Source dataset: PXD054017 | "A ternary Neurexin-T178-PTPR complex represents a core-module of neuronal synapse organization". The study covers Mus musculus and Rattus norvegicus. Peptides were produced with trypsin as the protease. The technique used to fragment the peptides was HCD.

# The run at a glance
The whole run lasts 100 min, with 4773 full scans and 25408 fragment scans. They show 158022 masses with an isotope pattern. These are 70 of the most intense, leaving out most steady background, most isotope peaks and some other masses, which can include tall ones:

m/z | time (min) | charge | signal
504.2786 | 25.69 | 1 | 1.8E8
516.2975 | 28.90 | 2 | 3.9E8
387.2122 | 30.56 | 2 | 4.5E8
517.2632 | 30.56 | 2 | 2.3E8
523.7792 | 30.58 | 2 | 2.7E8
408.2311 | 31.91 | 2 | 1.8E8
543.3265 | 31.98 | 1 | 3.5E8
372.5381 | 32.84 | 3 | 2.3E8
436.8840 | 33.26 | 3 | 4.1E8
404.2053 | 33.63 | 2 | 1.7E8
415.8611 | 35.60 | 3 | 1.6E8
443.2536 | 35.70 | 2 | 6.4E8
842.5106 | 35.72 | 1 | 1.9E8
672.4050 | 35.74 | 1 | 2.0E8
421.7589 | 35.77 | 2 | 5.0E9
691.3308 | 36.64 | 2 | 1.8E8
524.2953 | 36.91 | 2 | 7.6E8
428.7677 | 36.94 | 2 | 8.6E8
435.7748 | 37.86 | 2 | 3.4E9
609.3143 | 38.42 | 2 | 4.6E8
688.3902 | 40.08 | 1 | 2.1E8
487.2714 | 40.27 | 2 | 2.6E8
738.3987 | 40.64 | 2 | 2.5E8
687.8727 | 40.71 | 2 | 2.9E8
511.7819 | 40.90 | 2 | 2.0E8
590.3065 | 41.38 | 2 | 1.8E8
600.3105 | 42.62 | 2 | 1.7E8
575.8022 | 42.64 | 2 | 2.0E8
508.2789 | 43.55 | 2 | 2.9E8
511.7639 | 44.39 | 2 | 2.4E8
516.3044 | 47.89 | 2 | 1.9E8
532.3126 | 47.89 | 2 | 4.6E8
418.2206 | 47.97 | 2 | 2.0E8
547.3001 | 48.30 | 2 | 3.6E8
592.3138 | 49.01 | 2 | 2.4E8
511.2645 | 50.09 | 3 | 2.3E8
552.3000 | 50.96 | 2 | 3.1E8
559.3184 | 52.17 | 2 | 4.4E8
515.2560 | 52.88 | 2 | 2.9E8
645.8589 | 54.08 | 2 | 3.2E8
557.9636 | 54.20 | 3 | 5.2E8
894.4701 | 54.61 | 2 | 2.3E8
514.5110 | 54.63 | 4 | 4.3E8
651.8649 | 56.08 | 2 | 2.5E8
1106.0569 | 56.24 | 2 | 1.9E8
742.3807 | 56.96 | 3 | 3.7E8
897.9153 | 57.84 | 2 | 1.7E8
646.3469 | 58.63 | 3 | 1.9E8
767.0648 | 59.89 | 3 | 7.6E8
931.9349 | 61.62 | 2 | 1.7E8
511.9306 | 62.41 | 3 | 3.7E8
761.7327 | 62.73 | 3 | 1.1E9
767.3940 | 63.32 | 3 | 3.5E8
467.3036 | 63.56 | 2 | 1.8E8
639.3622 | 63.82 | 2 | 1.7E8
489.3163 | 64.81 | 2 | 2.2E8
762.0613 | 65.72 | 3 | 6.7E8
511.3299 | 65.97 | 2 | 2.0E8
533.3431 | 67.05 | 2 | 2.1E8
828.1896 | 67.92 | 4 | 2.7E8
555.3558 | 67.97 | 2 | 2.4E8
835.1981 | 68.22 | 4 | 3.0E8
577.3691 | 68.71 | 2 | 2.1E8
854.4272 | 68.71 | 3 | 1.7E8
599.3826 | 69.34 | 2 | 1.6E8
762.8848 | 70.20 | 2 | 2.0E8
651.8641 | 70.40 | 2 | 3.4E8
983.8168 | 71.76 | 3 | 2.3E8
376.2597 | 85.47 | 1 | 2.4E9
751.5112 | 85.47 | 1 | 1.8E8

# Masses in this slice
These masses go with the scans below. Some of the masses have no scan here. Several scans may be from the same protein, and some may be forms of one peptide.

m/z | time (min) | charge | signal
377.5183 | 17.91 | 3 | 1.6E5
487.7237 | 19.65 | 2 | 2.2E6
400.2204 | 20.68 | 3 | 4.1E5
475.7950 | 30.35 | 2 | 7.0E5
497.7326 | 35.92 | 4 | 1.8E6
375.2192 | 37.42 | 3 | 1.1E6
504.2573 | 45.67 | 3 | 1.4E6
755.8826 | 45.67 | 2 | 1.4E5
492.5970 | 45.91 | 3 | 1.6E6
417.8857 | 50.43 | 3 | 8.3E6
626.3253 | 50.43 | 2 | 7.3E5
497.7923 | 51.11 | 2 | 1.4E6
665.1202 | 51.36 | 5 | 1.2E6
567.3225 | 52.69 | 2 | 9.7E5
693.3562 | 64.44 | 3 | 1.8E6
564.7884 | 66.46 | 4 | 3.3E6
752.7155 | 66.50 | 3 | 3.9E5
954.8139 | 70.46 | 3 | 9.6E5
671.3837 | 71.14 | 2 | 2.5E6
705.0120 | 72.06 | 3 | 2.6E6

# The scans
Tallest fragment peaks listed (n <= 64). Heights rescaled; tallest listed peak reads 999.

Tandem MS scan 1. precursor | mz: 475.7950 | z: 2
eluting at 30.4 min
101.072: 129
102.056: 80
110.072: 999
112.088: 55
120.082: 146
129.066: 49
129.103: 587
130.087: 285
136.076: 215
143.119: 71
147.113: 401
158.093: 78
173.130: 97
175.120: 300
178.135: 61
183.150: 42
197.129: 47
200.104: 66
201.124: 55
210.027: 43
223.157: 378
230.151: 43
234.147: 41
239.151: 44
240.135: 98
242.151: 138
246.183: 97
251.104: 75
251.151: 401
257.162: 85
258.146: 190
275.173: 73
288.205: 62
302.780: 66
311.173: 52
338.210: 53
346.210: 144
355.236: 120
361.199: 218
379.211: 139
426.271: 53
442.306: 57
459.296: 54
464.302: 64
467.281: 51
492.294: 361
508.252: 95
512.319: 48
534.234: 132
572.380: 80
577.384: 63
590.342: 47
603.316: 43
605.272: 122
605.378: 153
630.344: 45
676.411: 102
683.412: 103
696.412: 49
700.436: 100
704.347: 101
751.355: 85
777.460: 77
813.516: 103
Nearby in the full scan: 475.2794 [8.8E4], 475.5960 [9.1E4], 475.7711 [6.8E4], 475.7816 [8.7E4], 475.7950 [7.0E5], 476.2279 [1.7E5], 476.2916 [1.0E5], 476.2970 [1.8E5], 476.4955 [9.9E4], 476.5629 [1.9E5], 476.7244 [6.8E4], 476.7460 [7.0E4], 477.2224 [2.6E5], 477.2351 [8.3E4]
Annotated peaks: 147.11 -> y1 +K; 275.17 -> y2 +Q; 346.21 -> y3 +A; 459.30 -> y4 +I; 230.15 -> y4++; 572.38 -> y5 +L; 700.44 -> y6 +Q; 813.52 -> y7 +L; 251.15 -> b2 +HL; 379.21 -> b3 +Q; 492.29 -> b4 +L; 605.38 -> b5 +I; 676.41 -> b6 +A; 129.10 -> y1-H2O; 130.09 -> y1-NH3; 257.16 -> y2-H2O; 258.15 -> y2-NH3; 683.41 -> y6-NH3; 361.20 -> b3-H2O; 223.16 -> a2; 464.30 -> a4; 577.38 -> a5; 467.28 -> precursor-NH3++; 200.10 -> int. AQ; 242.15 -> int. LQ; 355.24 -> int. LQL; 426.27 -> int. QLIA; 101.07 -> Imm-Q; 110.07 -> Imm-H
Best candidate: HLQLIAQK, probability 99%
Protein: NACHT and WD repeat domain containing 2 (Nwd2, A0A0G2JZT1, Rattus norvegicus)

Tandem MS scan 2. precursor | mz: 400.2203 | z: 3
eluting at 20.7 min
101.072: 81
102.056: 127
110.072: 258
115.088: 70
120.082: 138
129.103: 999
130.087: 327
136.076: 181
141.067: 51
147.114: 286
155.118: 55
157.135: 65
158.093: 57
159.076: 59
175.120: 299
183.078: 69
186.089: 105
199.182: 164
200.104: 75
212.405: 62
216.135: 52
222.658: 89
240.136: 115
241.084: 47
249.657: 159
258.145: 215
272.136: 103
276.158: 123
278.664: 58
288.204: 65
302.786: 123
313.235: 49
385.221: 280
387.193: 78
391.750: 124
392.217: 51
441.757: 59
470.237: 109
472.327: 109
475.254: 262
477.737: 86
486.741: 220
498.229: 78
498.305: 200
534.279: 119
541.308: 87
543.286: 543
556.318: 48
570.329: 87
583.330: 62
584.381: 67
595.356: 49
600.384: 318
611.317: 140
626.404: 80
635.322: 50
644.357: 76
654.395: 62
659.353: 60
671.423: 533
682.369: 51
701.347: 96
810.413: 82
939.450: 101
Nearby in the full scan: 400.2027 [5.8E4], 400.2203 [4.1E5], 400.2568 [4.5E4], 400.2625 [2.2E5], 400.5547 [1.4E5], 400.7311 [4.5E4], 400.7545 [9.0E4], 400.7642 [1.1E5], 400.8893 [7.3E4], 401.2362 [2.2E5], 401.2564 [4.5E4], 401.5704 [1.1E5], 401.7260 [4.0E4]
Annotated peaks: 147.11 -> y1 +K; 276.16 -> y2 +E; 475.25 -> y4 +AQ; 701.35 -> y6 +PE; 486.74 -> y8++ +RD; 543.29 -> y9++ +I; 498.31 -> b4; 249.66 -> b4++; 595.36 -> b5 +P; 129.10 -> y1-H2O; 130.09 -> y1-NH3; 258.15 -> y2-H2O; 387.19 -> y3-NH3; 477.74 -> y8-H2O++; 534.28 -> y9-H2O++; 199.18 -> a2; 385.22 -> int. IRD; 101.07 -> Imm-Q; 102.06 -> Imm-E
Best candidate: IIRDPEAQEK, probability 99%
Protein: NACHT and WD repeat domain containing 2 (Nwd2, A0A0G2JZT1, Rattus norvegicus)

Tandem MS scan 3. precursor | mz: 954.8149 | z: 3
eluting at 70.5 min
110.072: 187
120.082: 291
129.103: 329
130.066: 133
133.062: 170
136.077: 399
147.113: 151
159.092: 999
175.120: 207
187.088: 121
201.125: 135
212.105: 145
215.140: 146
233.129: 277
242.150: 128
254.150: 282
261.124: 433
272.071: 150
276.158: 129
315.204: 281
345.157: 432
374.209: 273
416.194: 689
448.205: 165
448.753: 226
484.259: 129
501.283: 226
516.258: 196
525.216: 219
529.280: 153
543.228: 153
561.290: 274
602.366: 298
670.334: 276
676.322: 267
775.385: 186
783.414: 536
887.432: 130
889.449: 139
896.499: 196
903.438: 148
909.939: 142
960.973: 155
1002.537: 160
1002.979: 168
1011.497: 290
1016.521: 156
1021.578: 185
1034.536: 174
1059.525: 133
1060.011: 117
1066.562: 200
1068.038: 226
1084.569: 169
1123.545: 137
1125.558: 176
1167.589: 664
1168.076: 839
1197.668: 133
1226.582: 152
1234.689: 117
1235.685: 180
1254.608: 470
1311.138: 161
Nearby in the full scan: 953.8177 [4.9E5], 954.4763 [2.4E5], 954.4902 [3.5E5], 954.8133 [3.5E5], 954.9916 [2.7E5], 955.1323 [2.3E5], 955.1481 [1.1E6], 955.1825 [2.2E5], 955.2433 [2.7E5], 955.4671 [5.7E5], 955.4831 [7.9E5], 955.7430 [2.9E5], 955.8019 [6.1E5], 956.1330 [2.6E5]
Annotated peaks: 147.11 -> y1 +K; 276.16 -> y2 +E; 448.21 -> y4 +GD; 561.29 -> y5 +L; 676.32 -> y6 +D; 775.39 -> y7 +V; 903.44 -> y8 +Q; 1016.52 -> y9 +L; 1167.59 -> y20++; 345.16 -> b3 +TGW; 416.19 -> b4 +A; 529.28 -> b5 +L; 129.10 -> y1-H2O; 130.07 -> y2-NH3++; 187.09 -> y3-H2O++; 501.28 -> a5; 374.21 -> int. PYI; 516.26 -> int. PPSPH; 110.07 -> Imm-H; 136.08 -> Imm-Y; 159.09 -> Imm-W
Best candidate: TGWALPPSPHPYINEWLQVDLGDEK, probability 99%
Protein: Neuropilin-1 (Nrp1, Q9QWJ9, Rattus norvegicus)

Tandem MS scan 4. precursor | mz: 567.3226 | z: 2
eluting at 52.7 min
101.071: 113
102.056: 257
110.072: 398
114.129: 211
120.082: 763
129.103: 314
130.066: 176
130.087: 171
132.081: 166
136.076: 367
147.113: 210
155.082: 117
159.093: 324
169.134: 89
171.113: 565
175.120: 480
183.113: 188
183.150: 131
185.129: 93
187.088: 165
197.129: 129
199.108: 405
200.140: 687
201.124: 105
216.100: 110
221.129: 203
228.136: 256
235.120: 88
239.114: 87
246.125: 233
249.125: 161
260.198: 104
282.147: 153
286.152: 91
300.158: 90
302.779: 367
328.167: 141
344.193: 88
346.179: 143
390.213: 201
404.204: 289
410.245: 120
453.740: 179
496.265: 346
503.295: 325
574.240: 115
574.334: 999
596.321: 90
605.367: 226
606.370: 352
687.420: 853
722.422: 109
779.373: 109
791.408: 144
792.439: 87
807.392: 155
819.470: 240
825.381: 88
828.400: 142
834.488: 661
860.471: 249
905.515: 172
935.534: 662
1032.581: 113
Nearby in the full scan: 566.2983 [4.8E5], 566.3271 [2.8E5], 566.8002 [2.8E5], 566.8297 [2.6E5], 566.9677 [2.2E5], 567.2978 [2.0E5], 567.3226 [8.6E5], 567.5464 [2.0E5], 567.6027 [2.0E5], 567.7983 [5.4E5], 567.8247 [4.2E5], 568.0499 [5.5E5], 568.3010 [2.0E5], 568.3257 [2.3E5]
Annotated peaks: 175.12 -> y1 +R; 390.21 -> y3 +SQ; 503.30 -> y4 +L; 574.33 -> y5 +A; 687.42 -> y6 +L; 834.49 -> y7 +F; 935.53 -> y8 +T; 1032.58 -> y9 +P; 199.11 -> b2 +TP; 300.16 -> b3 +T; 286.15 -> y2-NH3; 282.15 -> b3-H2O; 171.11 -> a2; 328.17 -> int. PTF-H2O; 346.18 -> int. PTF; 101.07 -> Imm-Q; 120.08 -> Imm-F
Best candidate: TPTFLALSQR, probability 99%
Protein: NACHT and WD repeat domain containing 2 (Nwd2, A0A0G2JZT1, Rattus norvegicus)

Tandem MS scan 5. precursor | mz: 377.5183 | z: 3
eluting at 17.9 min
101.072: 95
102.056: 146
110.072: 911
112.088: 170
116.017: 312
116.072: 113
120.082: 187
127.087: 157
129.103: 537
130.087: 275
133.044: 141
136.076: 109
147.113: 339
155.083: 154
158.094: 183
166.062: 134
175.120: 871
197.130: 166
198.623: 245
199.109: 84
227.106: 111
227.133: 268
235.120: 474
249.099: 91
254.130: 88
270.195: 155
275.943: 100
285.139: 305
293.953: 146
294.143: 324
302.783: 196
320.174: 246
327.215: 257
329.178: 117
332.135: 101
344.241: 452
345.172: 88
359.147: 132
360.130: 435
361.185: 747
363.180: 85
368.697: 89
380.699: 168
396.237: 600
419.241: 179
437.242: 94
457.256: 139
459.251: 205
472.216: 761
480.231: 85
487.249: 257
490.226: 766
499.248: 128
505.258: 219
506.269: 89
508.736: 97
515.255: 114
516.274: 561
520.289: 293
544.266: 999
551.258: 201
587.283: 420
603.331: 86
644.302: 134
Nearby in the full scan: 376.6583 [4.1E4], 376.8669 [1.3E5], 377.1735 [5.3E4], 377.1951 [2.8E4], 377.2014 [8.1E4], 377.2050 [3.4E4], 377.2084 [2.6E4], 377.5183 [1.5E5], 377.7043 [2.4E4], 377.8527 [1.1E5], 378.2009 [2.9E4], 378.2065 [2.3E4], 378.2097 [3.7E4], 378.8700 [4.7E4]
Annotated peaks: 175.12 -> y1 +R; 361.19 -> y3 +GE; 490.23 -> y4 +E; 587.28 -> y5 +P; 294.14 -> y5++; 644.30 -> y6 +G; 270.20 -> b2 +RL; 327.22 -> b3 +G; 487.25 -> b4 +C[+57.0215]; 544.27 -> b5 +G; 158.09 -> y1-NH3; 472.22 -> y4-H2O; 285.14 -> y5-H2O++; 127.09 -> b2-NH3++; 235.12 -> b4-H2O++; 459.25 -> a4; 516.27 -> a5; 155.08 -> int. GP; 199.11 -> int. PE-CO; 227.11 -> int. PE; 102.06 -> Imm-E; 112.09 -> Imm-R-NH3; 133.04 -> Imm-C(cam)
Best candidate: RLGC[+57.0215]GPEGER, probability 99%
Protein: Protein kinase C beta type (Prkcb, P68404, Mus musculus) (or a close relative)

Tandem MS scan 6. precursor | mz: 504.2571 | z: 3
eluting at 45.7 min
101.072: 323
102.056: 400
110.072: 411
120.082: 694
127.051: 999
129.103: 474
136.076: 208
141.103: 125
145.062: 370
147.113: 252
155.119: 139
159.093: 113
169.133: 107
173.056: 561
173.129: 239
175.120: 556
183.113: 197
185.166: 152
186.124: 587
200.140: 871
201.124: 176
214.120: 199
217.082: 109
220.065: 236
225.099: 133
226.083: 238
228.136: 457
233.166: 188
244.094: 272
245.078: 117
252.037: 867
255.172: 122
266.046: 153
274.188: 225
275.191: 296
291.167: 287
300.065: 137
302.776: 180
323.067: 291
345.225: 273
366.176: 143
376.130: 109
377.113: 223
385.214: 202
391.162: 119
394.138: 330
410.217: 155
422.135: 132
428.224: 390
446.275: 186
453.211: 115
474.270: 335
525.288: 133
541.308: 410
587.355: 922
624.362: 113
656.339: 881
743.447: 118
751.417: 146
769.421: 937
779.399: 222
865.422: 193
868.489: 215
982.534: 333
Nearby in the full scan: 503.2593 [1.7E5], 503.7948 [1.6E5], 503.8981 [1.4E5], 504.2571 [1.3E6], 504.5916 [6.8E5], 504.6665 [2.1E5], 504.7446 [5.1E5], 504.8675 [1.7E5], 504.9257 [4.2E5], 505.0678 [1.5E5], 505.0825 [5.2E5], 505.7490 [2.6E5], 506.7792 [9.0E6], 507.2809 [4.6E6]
Annotated peaks: 147.11 -> y1 +K; 291.17 -> y3 +SG; 428.22 -> y4 +H; 541.31 -> y5 +L; 656.34 -> y6 +D; 769.42 -> y7 +L; 385.21 -> y7++; 868.49 -> y8 +V; 982.53 -> y9 +N; 173.06 -> b2 +GD; 129.10 -> y1-H2O; 186.12 -> y2-H2O; 410.22 -> y4-H2O; 751.42 -> y7-H2O; 145.06 -> a2; 366.18 -> int. DLH; 453.21 -> int. DLHS; 102.06 -> Imm-E; 110.07 -> Imm-H
Best candidate: GDENINVLDLHSGK, probability 99%
Protein: NACHT and WD repeat domain containing 2 (Nwd2, A0A0G2JZT1, Rattus norvegicus)

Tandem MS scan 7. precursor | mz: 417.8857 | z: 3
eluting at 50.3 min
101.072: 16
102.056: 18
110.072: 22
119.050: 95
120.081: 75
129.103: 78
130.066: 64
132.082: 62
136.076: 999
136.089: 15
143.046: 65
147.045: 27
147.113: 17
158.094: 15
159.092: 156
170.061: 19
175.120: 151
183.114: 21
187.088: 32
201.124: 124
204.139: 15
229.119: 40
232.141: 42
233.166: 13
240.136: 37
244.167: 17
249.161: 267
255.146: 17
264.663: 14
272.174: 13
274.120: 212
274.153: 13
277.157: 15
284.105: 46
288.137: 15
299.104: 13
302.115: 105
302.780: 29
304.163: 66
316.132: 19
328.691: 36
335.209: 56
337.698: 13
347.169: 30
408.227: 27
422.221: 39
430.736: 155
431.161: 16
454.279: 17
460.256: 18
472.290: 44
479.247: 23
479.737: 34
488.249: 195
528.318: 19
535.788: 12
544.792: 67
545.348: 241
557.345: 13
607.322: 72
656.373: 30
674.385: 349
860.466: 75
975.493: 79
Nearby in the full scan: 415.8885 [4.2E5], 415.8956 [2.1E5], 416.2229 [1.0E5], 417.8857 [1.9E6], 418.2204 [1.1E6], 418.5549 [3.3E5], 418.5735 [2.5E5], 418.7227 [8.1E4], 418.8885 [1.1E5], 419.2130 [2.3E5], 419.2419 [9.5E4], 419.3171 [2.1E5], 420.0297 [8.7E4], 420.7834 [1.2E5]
Annotated peaks: 175.12 -> y1 +R; 304.16 -> y2 +E; 545.35 -> y4 +KL; 674.39 -> y5 +E; 337.70 -> y5++; 860.47 -> y6 +W; 430.74 -> y6++; 975.49 -> y7 +D; 488.25 -> y7++; 544.79 -> y8++ +I; 277.16 -> b2 +YI; 158.09 -> y1-NH3; 528.32 -> y4-NH3; 264.66 -> y4-NH3++; 656.37 -> y5-H2O; 328.69 -> y5-H2O++; 422.22 -> y6-NH3++; 479.25 -> y7-H2O++; 479.74 -> y7-NH3++; 535.79 -> y8-H2O++; 249.16 -> a2; 201.12 -> int. ID-CO; 229.12 -> int. ID; 274.12 -> int. DW-CO; 288.14 -> int. WE-CO; 302.12 -> int. DW; 316.13 -> int. WE; 431.16 -> int. DWE; 102.06 -> Imm-E; 136.08 -> Imm-Y; 159.09 -> Imm-W
Best candidate: YIDWEKLER, probability 99%
Protein: Protein kinase C beta type (Prkcb, P68404, Mus musculus)

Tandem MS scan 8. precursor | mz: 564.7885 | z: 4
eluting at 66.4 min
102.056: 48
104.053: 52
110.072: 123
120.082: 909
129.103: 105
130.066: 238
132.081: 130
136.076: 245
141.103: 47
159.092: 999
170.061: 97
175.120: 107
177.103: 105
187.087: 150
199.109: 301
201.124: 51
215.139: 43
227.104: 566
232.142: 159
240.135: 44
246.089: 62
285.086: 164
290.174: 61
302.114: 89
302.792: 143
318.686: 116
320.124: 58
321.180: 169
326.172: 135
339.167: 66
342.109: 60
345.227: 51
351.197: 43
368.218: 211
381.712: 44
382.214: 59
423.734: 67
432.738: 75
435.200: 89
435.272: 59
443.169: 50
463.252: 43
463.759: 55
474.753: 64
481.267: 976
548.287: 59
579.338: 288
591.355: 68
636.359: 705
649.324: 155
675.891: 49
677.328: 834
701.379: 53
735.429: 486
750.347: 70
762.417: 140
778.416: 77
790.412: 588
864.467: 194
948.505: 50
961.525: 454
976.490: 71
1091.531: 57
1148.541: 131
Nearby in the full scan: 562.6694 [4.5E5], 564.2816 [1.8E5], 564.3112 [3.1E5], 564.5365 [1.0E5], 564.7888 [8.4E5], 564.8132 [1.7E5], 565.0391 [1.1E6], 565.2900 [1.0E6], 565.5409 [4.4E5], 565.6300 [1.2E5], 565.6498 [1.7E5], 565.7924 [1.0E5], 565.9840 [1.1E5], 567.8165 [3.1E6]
Annotated peaks: 175.12 -> y1 +R; 232.14 -> y2 +G; 345.23 -> y3 +I; 579.34 -> y5 +PH; 290.17 -> y5++; 636.36 -> y6 +G; 318.69 -> y6++; 735.43 -> y7 +V; 368.22 -> y7++; 864.47 -> y8 +E; 432.74 -> y8++; 961.53 -> y9 +P; 481.27 -> y9++; 321.18 -> y9+++; 435.20 -> b3 +YDR; 548.29 -> b4 +L; 677.33 -> b5 +E; 339.17 -> b5++; 790.41 -> b6 +I; 976.49 -> b7 +W; 1148.54 -> b9 +DG; 423.73 -> y8-H2O++; 762.42 -> a6; 199.11 -> int. PE-CO; 227.10 -> int. PE; 302.11 -> int. WD; 320.12 -> int. DGF; 326.17 -> int. PEV; 102.06 -> Imm-E; 110.07 -> Imm-H; 120.08 -> Imm-F; 136.08 -> Imm-Y; 159.09 -> Imm-W
Best candidate: YDRLEIWDGFPEVGPHIGR, probability 99%
Protein: Neuropilin-1 (Nrp1, Q9QWJ9, Rattus norvegicus)

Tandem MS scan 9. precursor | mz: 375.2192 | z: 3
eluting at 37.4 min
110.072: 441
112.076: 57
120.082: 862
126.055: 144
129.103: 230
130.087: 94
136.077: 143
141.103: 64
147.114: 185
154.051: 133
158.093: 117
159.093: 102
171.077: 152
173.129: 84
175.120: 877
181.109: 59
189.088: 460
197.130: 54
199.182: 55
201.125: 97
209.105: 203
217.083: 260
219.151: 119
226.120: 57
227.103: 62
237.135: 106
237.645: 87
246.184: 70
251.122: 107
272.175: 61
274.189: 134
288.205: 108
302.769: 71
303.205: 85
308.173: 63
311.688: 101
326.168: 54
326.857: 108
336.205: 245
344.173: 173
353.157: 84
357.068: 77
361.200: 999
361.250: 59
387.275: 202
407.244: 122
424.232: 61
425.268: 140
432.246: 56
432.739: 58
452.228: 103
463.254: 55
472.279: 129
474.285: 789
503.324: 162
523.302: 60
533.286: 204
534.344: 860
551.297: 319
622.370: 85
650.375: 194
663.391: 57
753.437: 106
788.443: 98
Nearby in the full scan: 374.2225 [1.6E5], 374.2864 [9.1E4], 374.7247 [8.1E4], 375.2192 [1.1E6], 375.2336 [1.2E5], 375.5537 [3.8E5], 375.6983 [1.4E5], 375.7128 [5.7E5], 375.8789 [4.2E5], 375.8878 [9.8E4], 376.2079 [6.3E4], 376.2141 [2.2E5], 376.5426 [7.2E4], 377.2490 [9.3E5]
Annotated peaks: 175.12 -> y1 +R; 361.20 -> y2 +W; 474.29 -> y3 +I; 237.65 -> y3++; 788.44 -> y7; 463.25 -> y8++ +H; 336.21 -> b3 +VVH; 407.24 -> b4 +A; 551.30 -> b6 +SG; 158.09 -> y1-NH3; 344.17 -> y2-NH3; 533.29 -> b6-H2O; 523.30 -> a6; 181.11 -> int. HA-CO; 209.11 -> int. HA; 237.14 -> int. VH; 308.17 -> int. VHA; 353.16 -> int. HASG; 110.07 -> Imm-H; 159.09 -> Imm-W
Best candidate: VVHASGVIWR, probability 99%
Protein: NACHT and WD repeat domain containing 2 (Nwd2, A0A0G2JZT1, Rattus norvegicus)

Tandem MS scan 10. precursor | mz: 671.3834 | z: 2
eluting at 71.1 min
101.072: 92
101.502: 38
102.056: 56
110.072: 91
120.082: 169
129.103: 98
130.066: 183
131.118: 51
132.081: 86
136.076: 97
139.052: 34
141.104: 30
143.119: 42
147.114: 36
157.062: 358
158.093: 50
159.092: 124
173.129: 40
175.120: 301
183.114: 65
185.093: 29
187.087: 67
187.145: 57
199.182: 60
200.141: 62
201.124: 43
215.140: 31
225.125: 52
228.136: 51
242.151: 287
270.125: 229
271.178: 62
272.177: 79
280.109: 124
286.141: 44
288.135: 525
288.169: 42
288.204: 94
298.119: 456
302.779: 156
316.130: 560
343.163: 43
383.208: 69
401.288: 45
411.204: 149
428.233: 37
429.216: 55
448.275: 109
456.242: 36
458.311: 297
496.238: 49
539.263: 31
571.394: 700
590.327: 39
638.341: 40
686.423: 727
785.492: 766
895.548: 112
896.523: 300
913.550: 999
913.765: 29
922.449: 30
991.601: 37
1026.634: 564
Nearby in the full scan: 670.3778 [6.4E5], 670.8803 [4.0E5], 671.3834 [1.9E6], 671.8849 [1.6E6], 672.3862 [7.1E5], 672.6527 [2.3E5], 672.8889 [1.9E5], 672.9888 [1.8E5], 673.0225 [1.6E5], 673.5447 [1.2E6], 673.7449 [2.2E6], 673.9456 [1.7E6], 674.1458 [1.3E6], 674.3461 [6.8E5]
Annotated peaks: 175.12 -> y1 +R; 288.20 -> y2 +L; 401.29 -> y3 +L; 458.31 -> y4 +G; 571.39 -> y5 +L; 686.42 -> y6 +D; 785.49 -> y7 +V; 913.55 -> y8 +Q; 1026.63 -> y9 +I; 316.13 -> b2 +EW; 429.22 -> b3 +I; 158.09 -> y1-NH3; 271.18 -> y2-NH3; 896.52 -> y8-NH3; 448.28 -> y8-H2O++; 298.12 -> b2-H2O; 411.20 -> b3-H2O; 539.26 -> b4-H2O; 102.06 -> a1; 288.14 -> a2; 200.14 -> int. QV-CO; 228.14 -> int. QV; 242.15 -> int. IQ; 286.14 -> int. DLG; 343.16 -> int. QVD; 428.23 -> int. WIQ; 101.07 -> Imm-Q; 159.09 -> Imm-W
Best candidate: EWIQVDLGLLR, probability 99%
Protein: Neuropilin-1 (Nrp1, Q9QWJ9, Rattus norvegicus)

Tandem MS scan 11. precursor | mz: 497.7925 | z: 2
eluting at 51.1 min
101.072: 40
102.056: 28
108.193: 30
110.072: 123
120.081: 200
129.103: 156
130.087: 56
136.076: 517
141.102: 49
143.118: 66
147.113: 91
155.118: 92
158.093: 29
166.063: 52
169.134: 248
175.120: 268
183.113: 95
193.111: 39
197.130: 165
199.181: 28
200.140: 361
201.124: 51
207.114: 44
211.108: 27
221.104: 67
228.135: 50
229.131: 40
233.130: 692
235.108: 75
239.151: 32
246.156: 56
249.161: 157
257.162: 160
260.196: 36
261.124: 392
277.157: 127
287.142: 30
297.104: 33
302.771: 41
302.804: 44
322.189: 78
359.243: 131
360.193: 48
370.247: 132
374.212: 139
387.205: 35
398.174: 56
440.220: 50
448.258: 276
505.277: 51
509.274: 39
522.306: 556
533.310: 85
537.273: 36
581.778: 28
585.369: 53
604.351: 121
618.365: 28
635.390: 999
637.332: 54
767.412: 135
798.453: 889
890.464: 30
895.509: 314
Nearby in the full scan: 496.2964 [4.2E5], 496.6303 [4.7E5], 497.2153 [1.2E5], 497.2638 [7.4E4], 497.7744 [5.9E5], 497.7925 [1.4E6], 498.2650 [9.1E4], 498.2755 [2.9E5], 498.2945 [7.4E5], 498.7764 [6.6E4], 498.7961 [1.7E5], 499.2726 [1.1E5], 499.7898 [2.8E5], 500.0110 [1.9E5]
Annotated peaks: 175.12 -> y1 +R; 246.16 -> y2 +A; 359.24 -> y3 +I; 522.31 -> y4 +Y; 635.39 -> y5 +L; 798.45 -> y6 +Y; 895.51 -> y7 +P; 448.26 -> y7++; 197.13 -> b2 +VP; 360.19 -> b3 +Y; 158.09 -> y1-NH3; 229.13 -> y2-NH3; 505.28 -> y4-NH3; 618.37 -> y5-NH3; 169.13 -> a2; 233.13 -> int. PY-CO; 249.16 -> int. YL-CO; 261.12 -> int. PY; 277.16 -> int. YL; 374.21 -> int. PYL; 440.22 -> int. YLY; 537.27 -> int. PYLY; 136.08 -> Imm-Y
Best candidate: VPYLYIAR, probability 99%
Protein: NACHT and WD repeat domain containing 2 (Nwd2, A0A0G2JZT1, Rattus norvegicus)

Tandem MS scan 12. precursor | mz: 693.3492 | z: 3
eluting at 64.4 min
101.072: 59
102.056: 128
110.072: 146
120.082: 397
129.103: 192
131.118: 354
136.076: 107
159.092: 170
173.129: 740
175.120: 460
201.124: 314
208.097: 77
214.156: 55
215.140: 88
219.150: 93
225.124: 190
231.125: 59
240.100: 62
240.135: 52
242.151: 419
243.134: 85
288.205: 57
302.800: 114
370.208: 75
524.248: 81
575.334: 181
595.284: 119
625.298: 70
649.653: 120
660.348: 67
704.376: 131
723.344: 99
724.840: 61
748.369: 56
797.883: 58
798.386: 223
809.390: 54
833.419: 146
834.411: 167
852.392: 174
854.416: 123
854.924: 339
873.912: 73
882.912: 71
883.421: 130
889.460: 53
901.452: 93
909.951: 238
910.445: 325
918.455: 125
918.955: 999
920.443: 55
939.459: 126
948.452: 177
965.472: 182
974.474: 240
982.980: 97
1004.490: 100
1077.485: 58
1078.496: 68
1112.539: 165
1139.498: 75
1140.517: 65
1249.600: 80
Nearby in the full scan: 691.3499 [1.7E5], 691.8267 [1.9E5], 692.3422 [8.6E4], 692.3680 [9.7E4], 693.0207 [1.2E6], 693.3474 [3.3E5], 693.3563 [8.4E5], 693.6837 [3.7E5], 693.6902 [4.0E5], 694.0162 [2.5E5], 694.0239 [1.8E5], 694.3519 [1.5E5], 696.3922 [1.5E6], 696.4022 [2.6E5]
Annotated peaks: 175.12 -> y1 +R; 524.25 -> y4 +SFD; 595.28 -> y5 +A; 723.34 -> y6 +Q; 852.39 -> y7 +E; 965.47 -> y8 +I; 1112.54 -> y9 +F; 1249.60 -> y10 +H; 625.30 -> y10++; 882.91 -> y14++; 939.46 -> y15++ +L; 201.12 -> b2 +SL; 948.45 -> y8-NH3; 809.39 -> y13-H2O++; 873.91 -> y14-H2O++; 173.13 -> a2; 101.07 -> Imm-Q; 102.06 -> Imm-E; 110.07 -> Imm-H; 120.08 -> Imm-F; 883.42 -> y14++ isotope
Best candidate: SLLEEEKHFIEQASFDR, probability 99%
Protein: NACHT and WD repeat domain containing 2 (Nwd2, A0A0G2JZT1, Rattus norvegicus)
Further peaks fit a co-eluting peptide: LQQLFRDVEDEETWIR (3+, m/z 693.02): 242.15 -> b2; 288.21 -> y2; 370.21 -> b3; 575.33 -> y4; 704.38 -> y5; 833.42 -> y6; 1077.49 -> y8

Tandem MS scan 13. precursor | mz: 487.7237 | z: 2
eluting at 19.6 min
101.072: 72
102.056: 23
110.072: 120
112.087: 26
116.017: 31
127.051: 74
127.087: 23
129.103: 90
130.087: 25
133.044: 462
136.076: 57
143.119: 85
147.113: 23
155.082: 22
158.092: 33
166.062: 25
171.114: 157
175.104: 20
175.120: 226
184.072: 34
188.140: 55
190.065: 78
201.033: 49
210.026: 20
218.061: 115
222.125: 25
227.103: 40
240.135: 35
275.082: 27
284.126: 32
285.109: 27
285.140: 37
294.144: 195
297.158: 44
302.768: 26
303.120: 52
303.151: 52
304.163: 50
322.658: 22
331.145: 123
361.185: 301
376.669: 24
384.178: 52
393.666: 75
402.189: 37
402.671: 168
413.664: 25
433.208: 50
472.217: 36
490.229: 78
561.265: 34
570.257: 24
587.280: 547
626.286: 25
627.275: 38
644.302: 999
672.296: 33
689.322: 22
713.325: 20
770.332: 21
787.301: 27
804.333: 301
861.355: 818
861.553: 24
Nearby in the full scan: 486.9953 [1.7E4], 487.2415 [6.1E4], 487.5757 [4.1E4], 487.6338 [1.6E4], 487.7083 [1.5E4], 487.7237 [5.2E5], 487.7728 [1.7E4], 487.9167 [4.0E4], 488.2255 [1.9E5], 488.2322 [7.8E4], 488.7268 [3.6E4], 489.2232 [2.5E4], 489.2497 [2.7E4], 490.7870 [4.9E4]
Compared with scan 5, this peptide measures about 156.10 Da lighter. The peaks in common include that scan's y1, y3, y4, y5, y5++ and y6. Moved by the same mass: that scan's b3 to 171.11 (b2 here), b4 to 331.15 (b3 here).
Annotated peaks: 175.12 -> y1 +R; 304.16 -> y2 +E; 361.19 -> y3 +G; 490.23 -> y4 +E; 587.28 -> y5 +P; 294.14 -> y5++; 644.30 -> y6 +G; 322.66 -> y6++; 804.33 -> y7 +C[+57.0215]; 402.67 -> y7++; 861.36 -> y8 +G; 171.11 -> b2 +LG; 331.15 -> b3 +C[+57.0215]; 158.09 -> y1-NH3; 472.22 -> y4-H2O; 570.26 -> y5-NH3; 285.14 -> y5-H2O++; 626.29 -> y6-H2O; 627.28 -> y6-NH3; 787.30 -> y7-NH3; 393.67 -> y7-H2O++; 143.12 -> a2; 303.15 -> a3; 127.09 -> int. GP-CO; 155.08 -> int. GP; 190.07 -> int. GC[+57.0215]-CO; 218.06 -> int. GC[+57.0215]; 227.10 -> int. PE; 275.08 -> int. GC[+57.0215]G; 284.13 -> int. GPE; 102.06 -> Imm-E; 112.09 -> Imm-R-NH3; 133.04 -> Imm-C(cam)
Best candidate: LGC[+57.0215]GPEGER, probability 99%
Protein: Protein kinase C beta type (Prkcb, P68404, Mus musculus) (or a close relative)

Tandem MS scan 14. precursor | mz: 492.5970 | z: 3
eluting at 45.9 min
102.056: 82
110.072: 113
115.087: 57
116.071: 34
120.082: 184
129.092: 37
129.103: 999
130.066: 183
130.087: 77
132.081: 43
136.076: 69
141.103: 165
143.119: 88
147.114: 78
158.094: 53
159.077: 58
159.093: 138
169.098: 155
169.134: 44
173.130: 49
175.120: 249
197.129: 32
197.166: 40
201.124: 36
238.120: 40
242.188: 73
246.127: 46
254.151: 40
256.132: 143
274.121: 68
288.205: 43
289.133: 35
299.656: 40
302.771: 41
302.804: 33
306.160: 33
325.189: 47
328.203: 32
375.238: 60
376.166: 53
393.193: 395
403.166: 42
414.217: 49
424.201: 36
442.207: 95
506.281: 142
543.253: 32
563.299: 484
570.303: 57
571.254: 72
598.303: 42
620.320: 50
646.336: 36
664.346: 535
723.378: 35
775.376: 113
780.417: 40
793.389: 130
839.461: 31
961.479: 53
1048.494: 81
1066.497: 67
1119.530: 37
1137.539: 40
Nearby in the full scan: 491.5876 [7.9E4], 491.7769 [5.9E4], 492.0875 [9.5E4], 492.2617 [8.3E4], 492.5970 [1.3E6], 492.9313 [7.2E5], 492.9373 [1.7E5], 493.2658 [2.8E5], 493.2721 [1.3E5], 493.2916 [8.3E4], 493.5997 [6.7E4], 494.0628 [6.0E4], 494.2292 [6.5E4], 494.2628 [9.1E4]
Annotated peaks: 175.12 -> y1 +R; 306.16 -> y2 +M; 393.19 -> y3 +S; 506.28 -> y4 +I; 563.30 -> y5 +G; 664.35 -> y6 +T; 793.39 -> y7 +E; 1066.50 -> y9 +SW; 1137.54 -> y10 +A; 242.19 -> b2 +IK; 158.09 -> y1-NH3; 289.13 -> y2-NH3; 376.17 -> y3-NH3; 646.34 -> y6-H2O; 775.38 -> y7-H2O; 1048.49 -> y9-H2O; 1119.53 -> y10-H2O; 197.13 -> b4-NH3++; 141.10 -> int. PA-CO; 159.08 -> int. AS; 169.10 -> int. PA; 173.13 -> int. IS-CO; 201.12 -> int. IS; 238.12 -> int. PAS-H2O; 246.13 -> int. SW-CO; 256.13 -> int. PAS; 274.12 -> int. SW; 442.21 -> int. PASW; 571.25 -> int. PASWE; 102.06 -> Imm-E; 159.09 -> Imm-W
Best candidate: IKPASWETGISMR, probability 99%
Protein: Neuropilin-1 (Nrp1, Q9QWJ9, Rattus norvegicus)

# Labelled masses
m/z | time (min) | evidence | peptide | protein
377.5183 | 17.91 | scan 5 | RLGC[+57.0215]GPEGER | Prkcb (or a close relative)
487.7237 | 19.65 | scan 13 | LGC[+57.0215]GPEGER | Prkcb (or a close relative)
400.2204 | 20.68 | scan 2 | IIRDPEAQEK | Nwd2
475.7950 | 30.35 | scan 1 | HLQLIAQK | Nwd2
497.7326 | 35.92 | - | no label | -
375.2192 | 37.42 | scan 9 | VVHASGVIWR | Nwd2
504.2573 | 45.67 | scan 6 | GDENINVLDLHSGK | Nwd2
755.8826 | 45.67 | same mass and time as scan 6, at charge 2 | GDENINVLDLHSGK | Nwd2
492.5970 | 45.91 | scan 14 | IKPASWETGISMR | Nrp1
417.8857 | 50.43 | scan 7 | YIDWEKLER | Prkcb
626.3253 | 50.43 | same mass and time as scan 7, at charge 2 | YIDWEKLER | Prkcb
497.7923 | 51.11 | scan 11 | VPYLYIAR | Nwd2
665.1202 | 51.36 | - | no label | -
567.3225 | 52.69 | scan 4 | TPTFLALSQR | Nwd2
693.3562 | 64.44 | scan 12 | SLLEEEKHFIEQASFDR | Nwd2
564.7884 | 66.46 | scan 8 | YDRLEIWDGFPEVGPHIGR | Nrp1
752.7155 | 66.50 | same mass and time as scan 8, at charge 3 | YDRLEIWDGFPEVGPHIGR | Nrp1
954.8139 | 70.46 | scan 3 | TGWALPPSPHPYINEWLQVDLGDEK | Nrp1
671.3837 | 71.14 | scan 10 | EWIQVDLGLLR | Nrp1
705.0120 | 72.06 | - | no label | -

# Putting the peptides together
- Scans 1, 2, 4, 6, 9, 11 and 12: 7 peptides of NACHT and WD repeat domain containing 2 (Nwd2, A0A0G2JZT1, Rattus norvegicus). These scans cover residues 300-309, 715-722, 748-755, 804-820, 1556-1569, 1572-1581 and 1630-1639 of its 1754 residues.
- Scans 3, 8, 10 and 14: 4 peptides of Neuropilin-1 (Nrp1, Q9QWJ9, Rattus norvegicus). These scans cover residues 208-226, 324-334, 406-418 and 469-493 of its 922 residues.
- Scans 5, 7 and 13: 3 peptides of Protein kinase C beta type (Prkcb, P68404, Mus musculus). These scans cover residues 583-592 and 602-610 of its 671 residues. 2 of the peptides could also come from a close relative.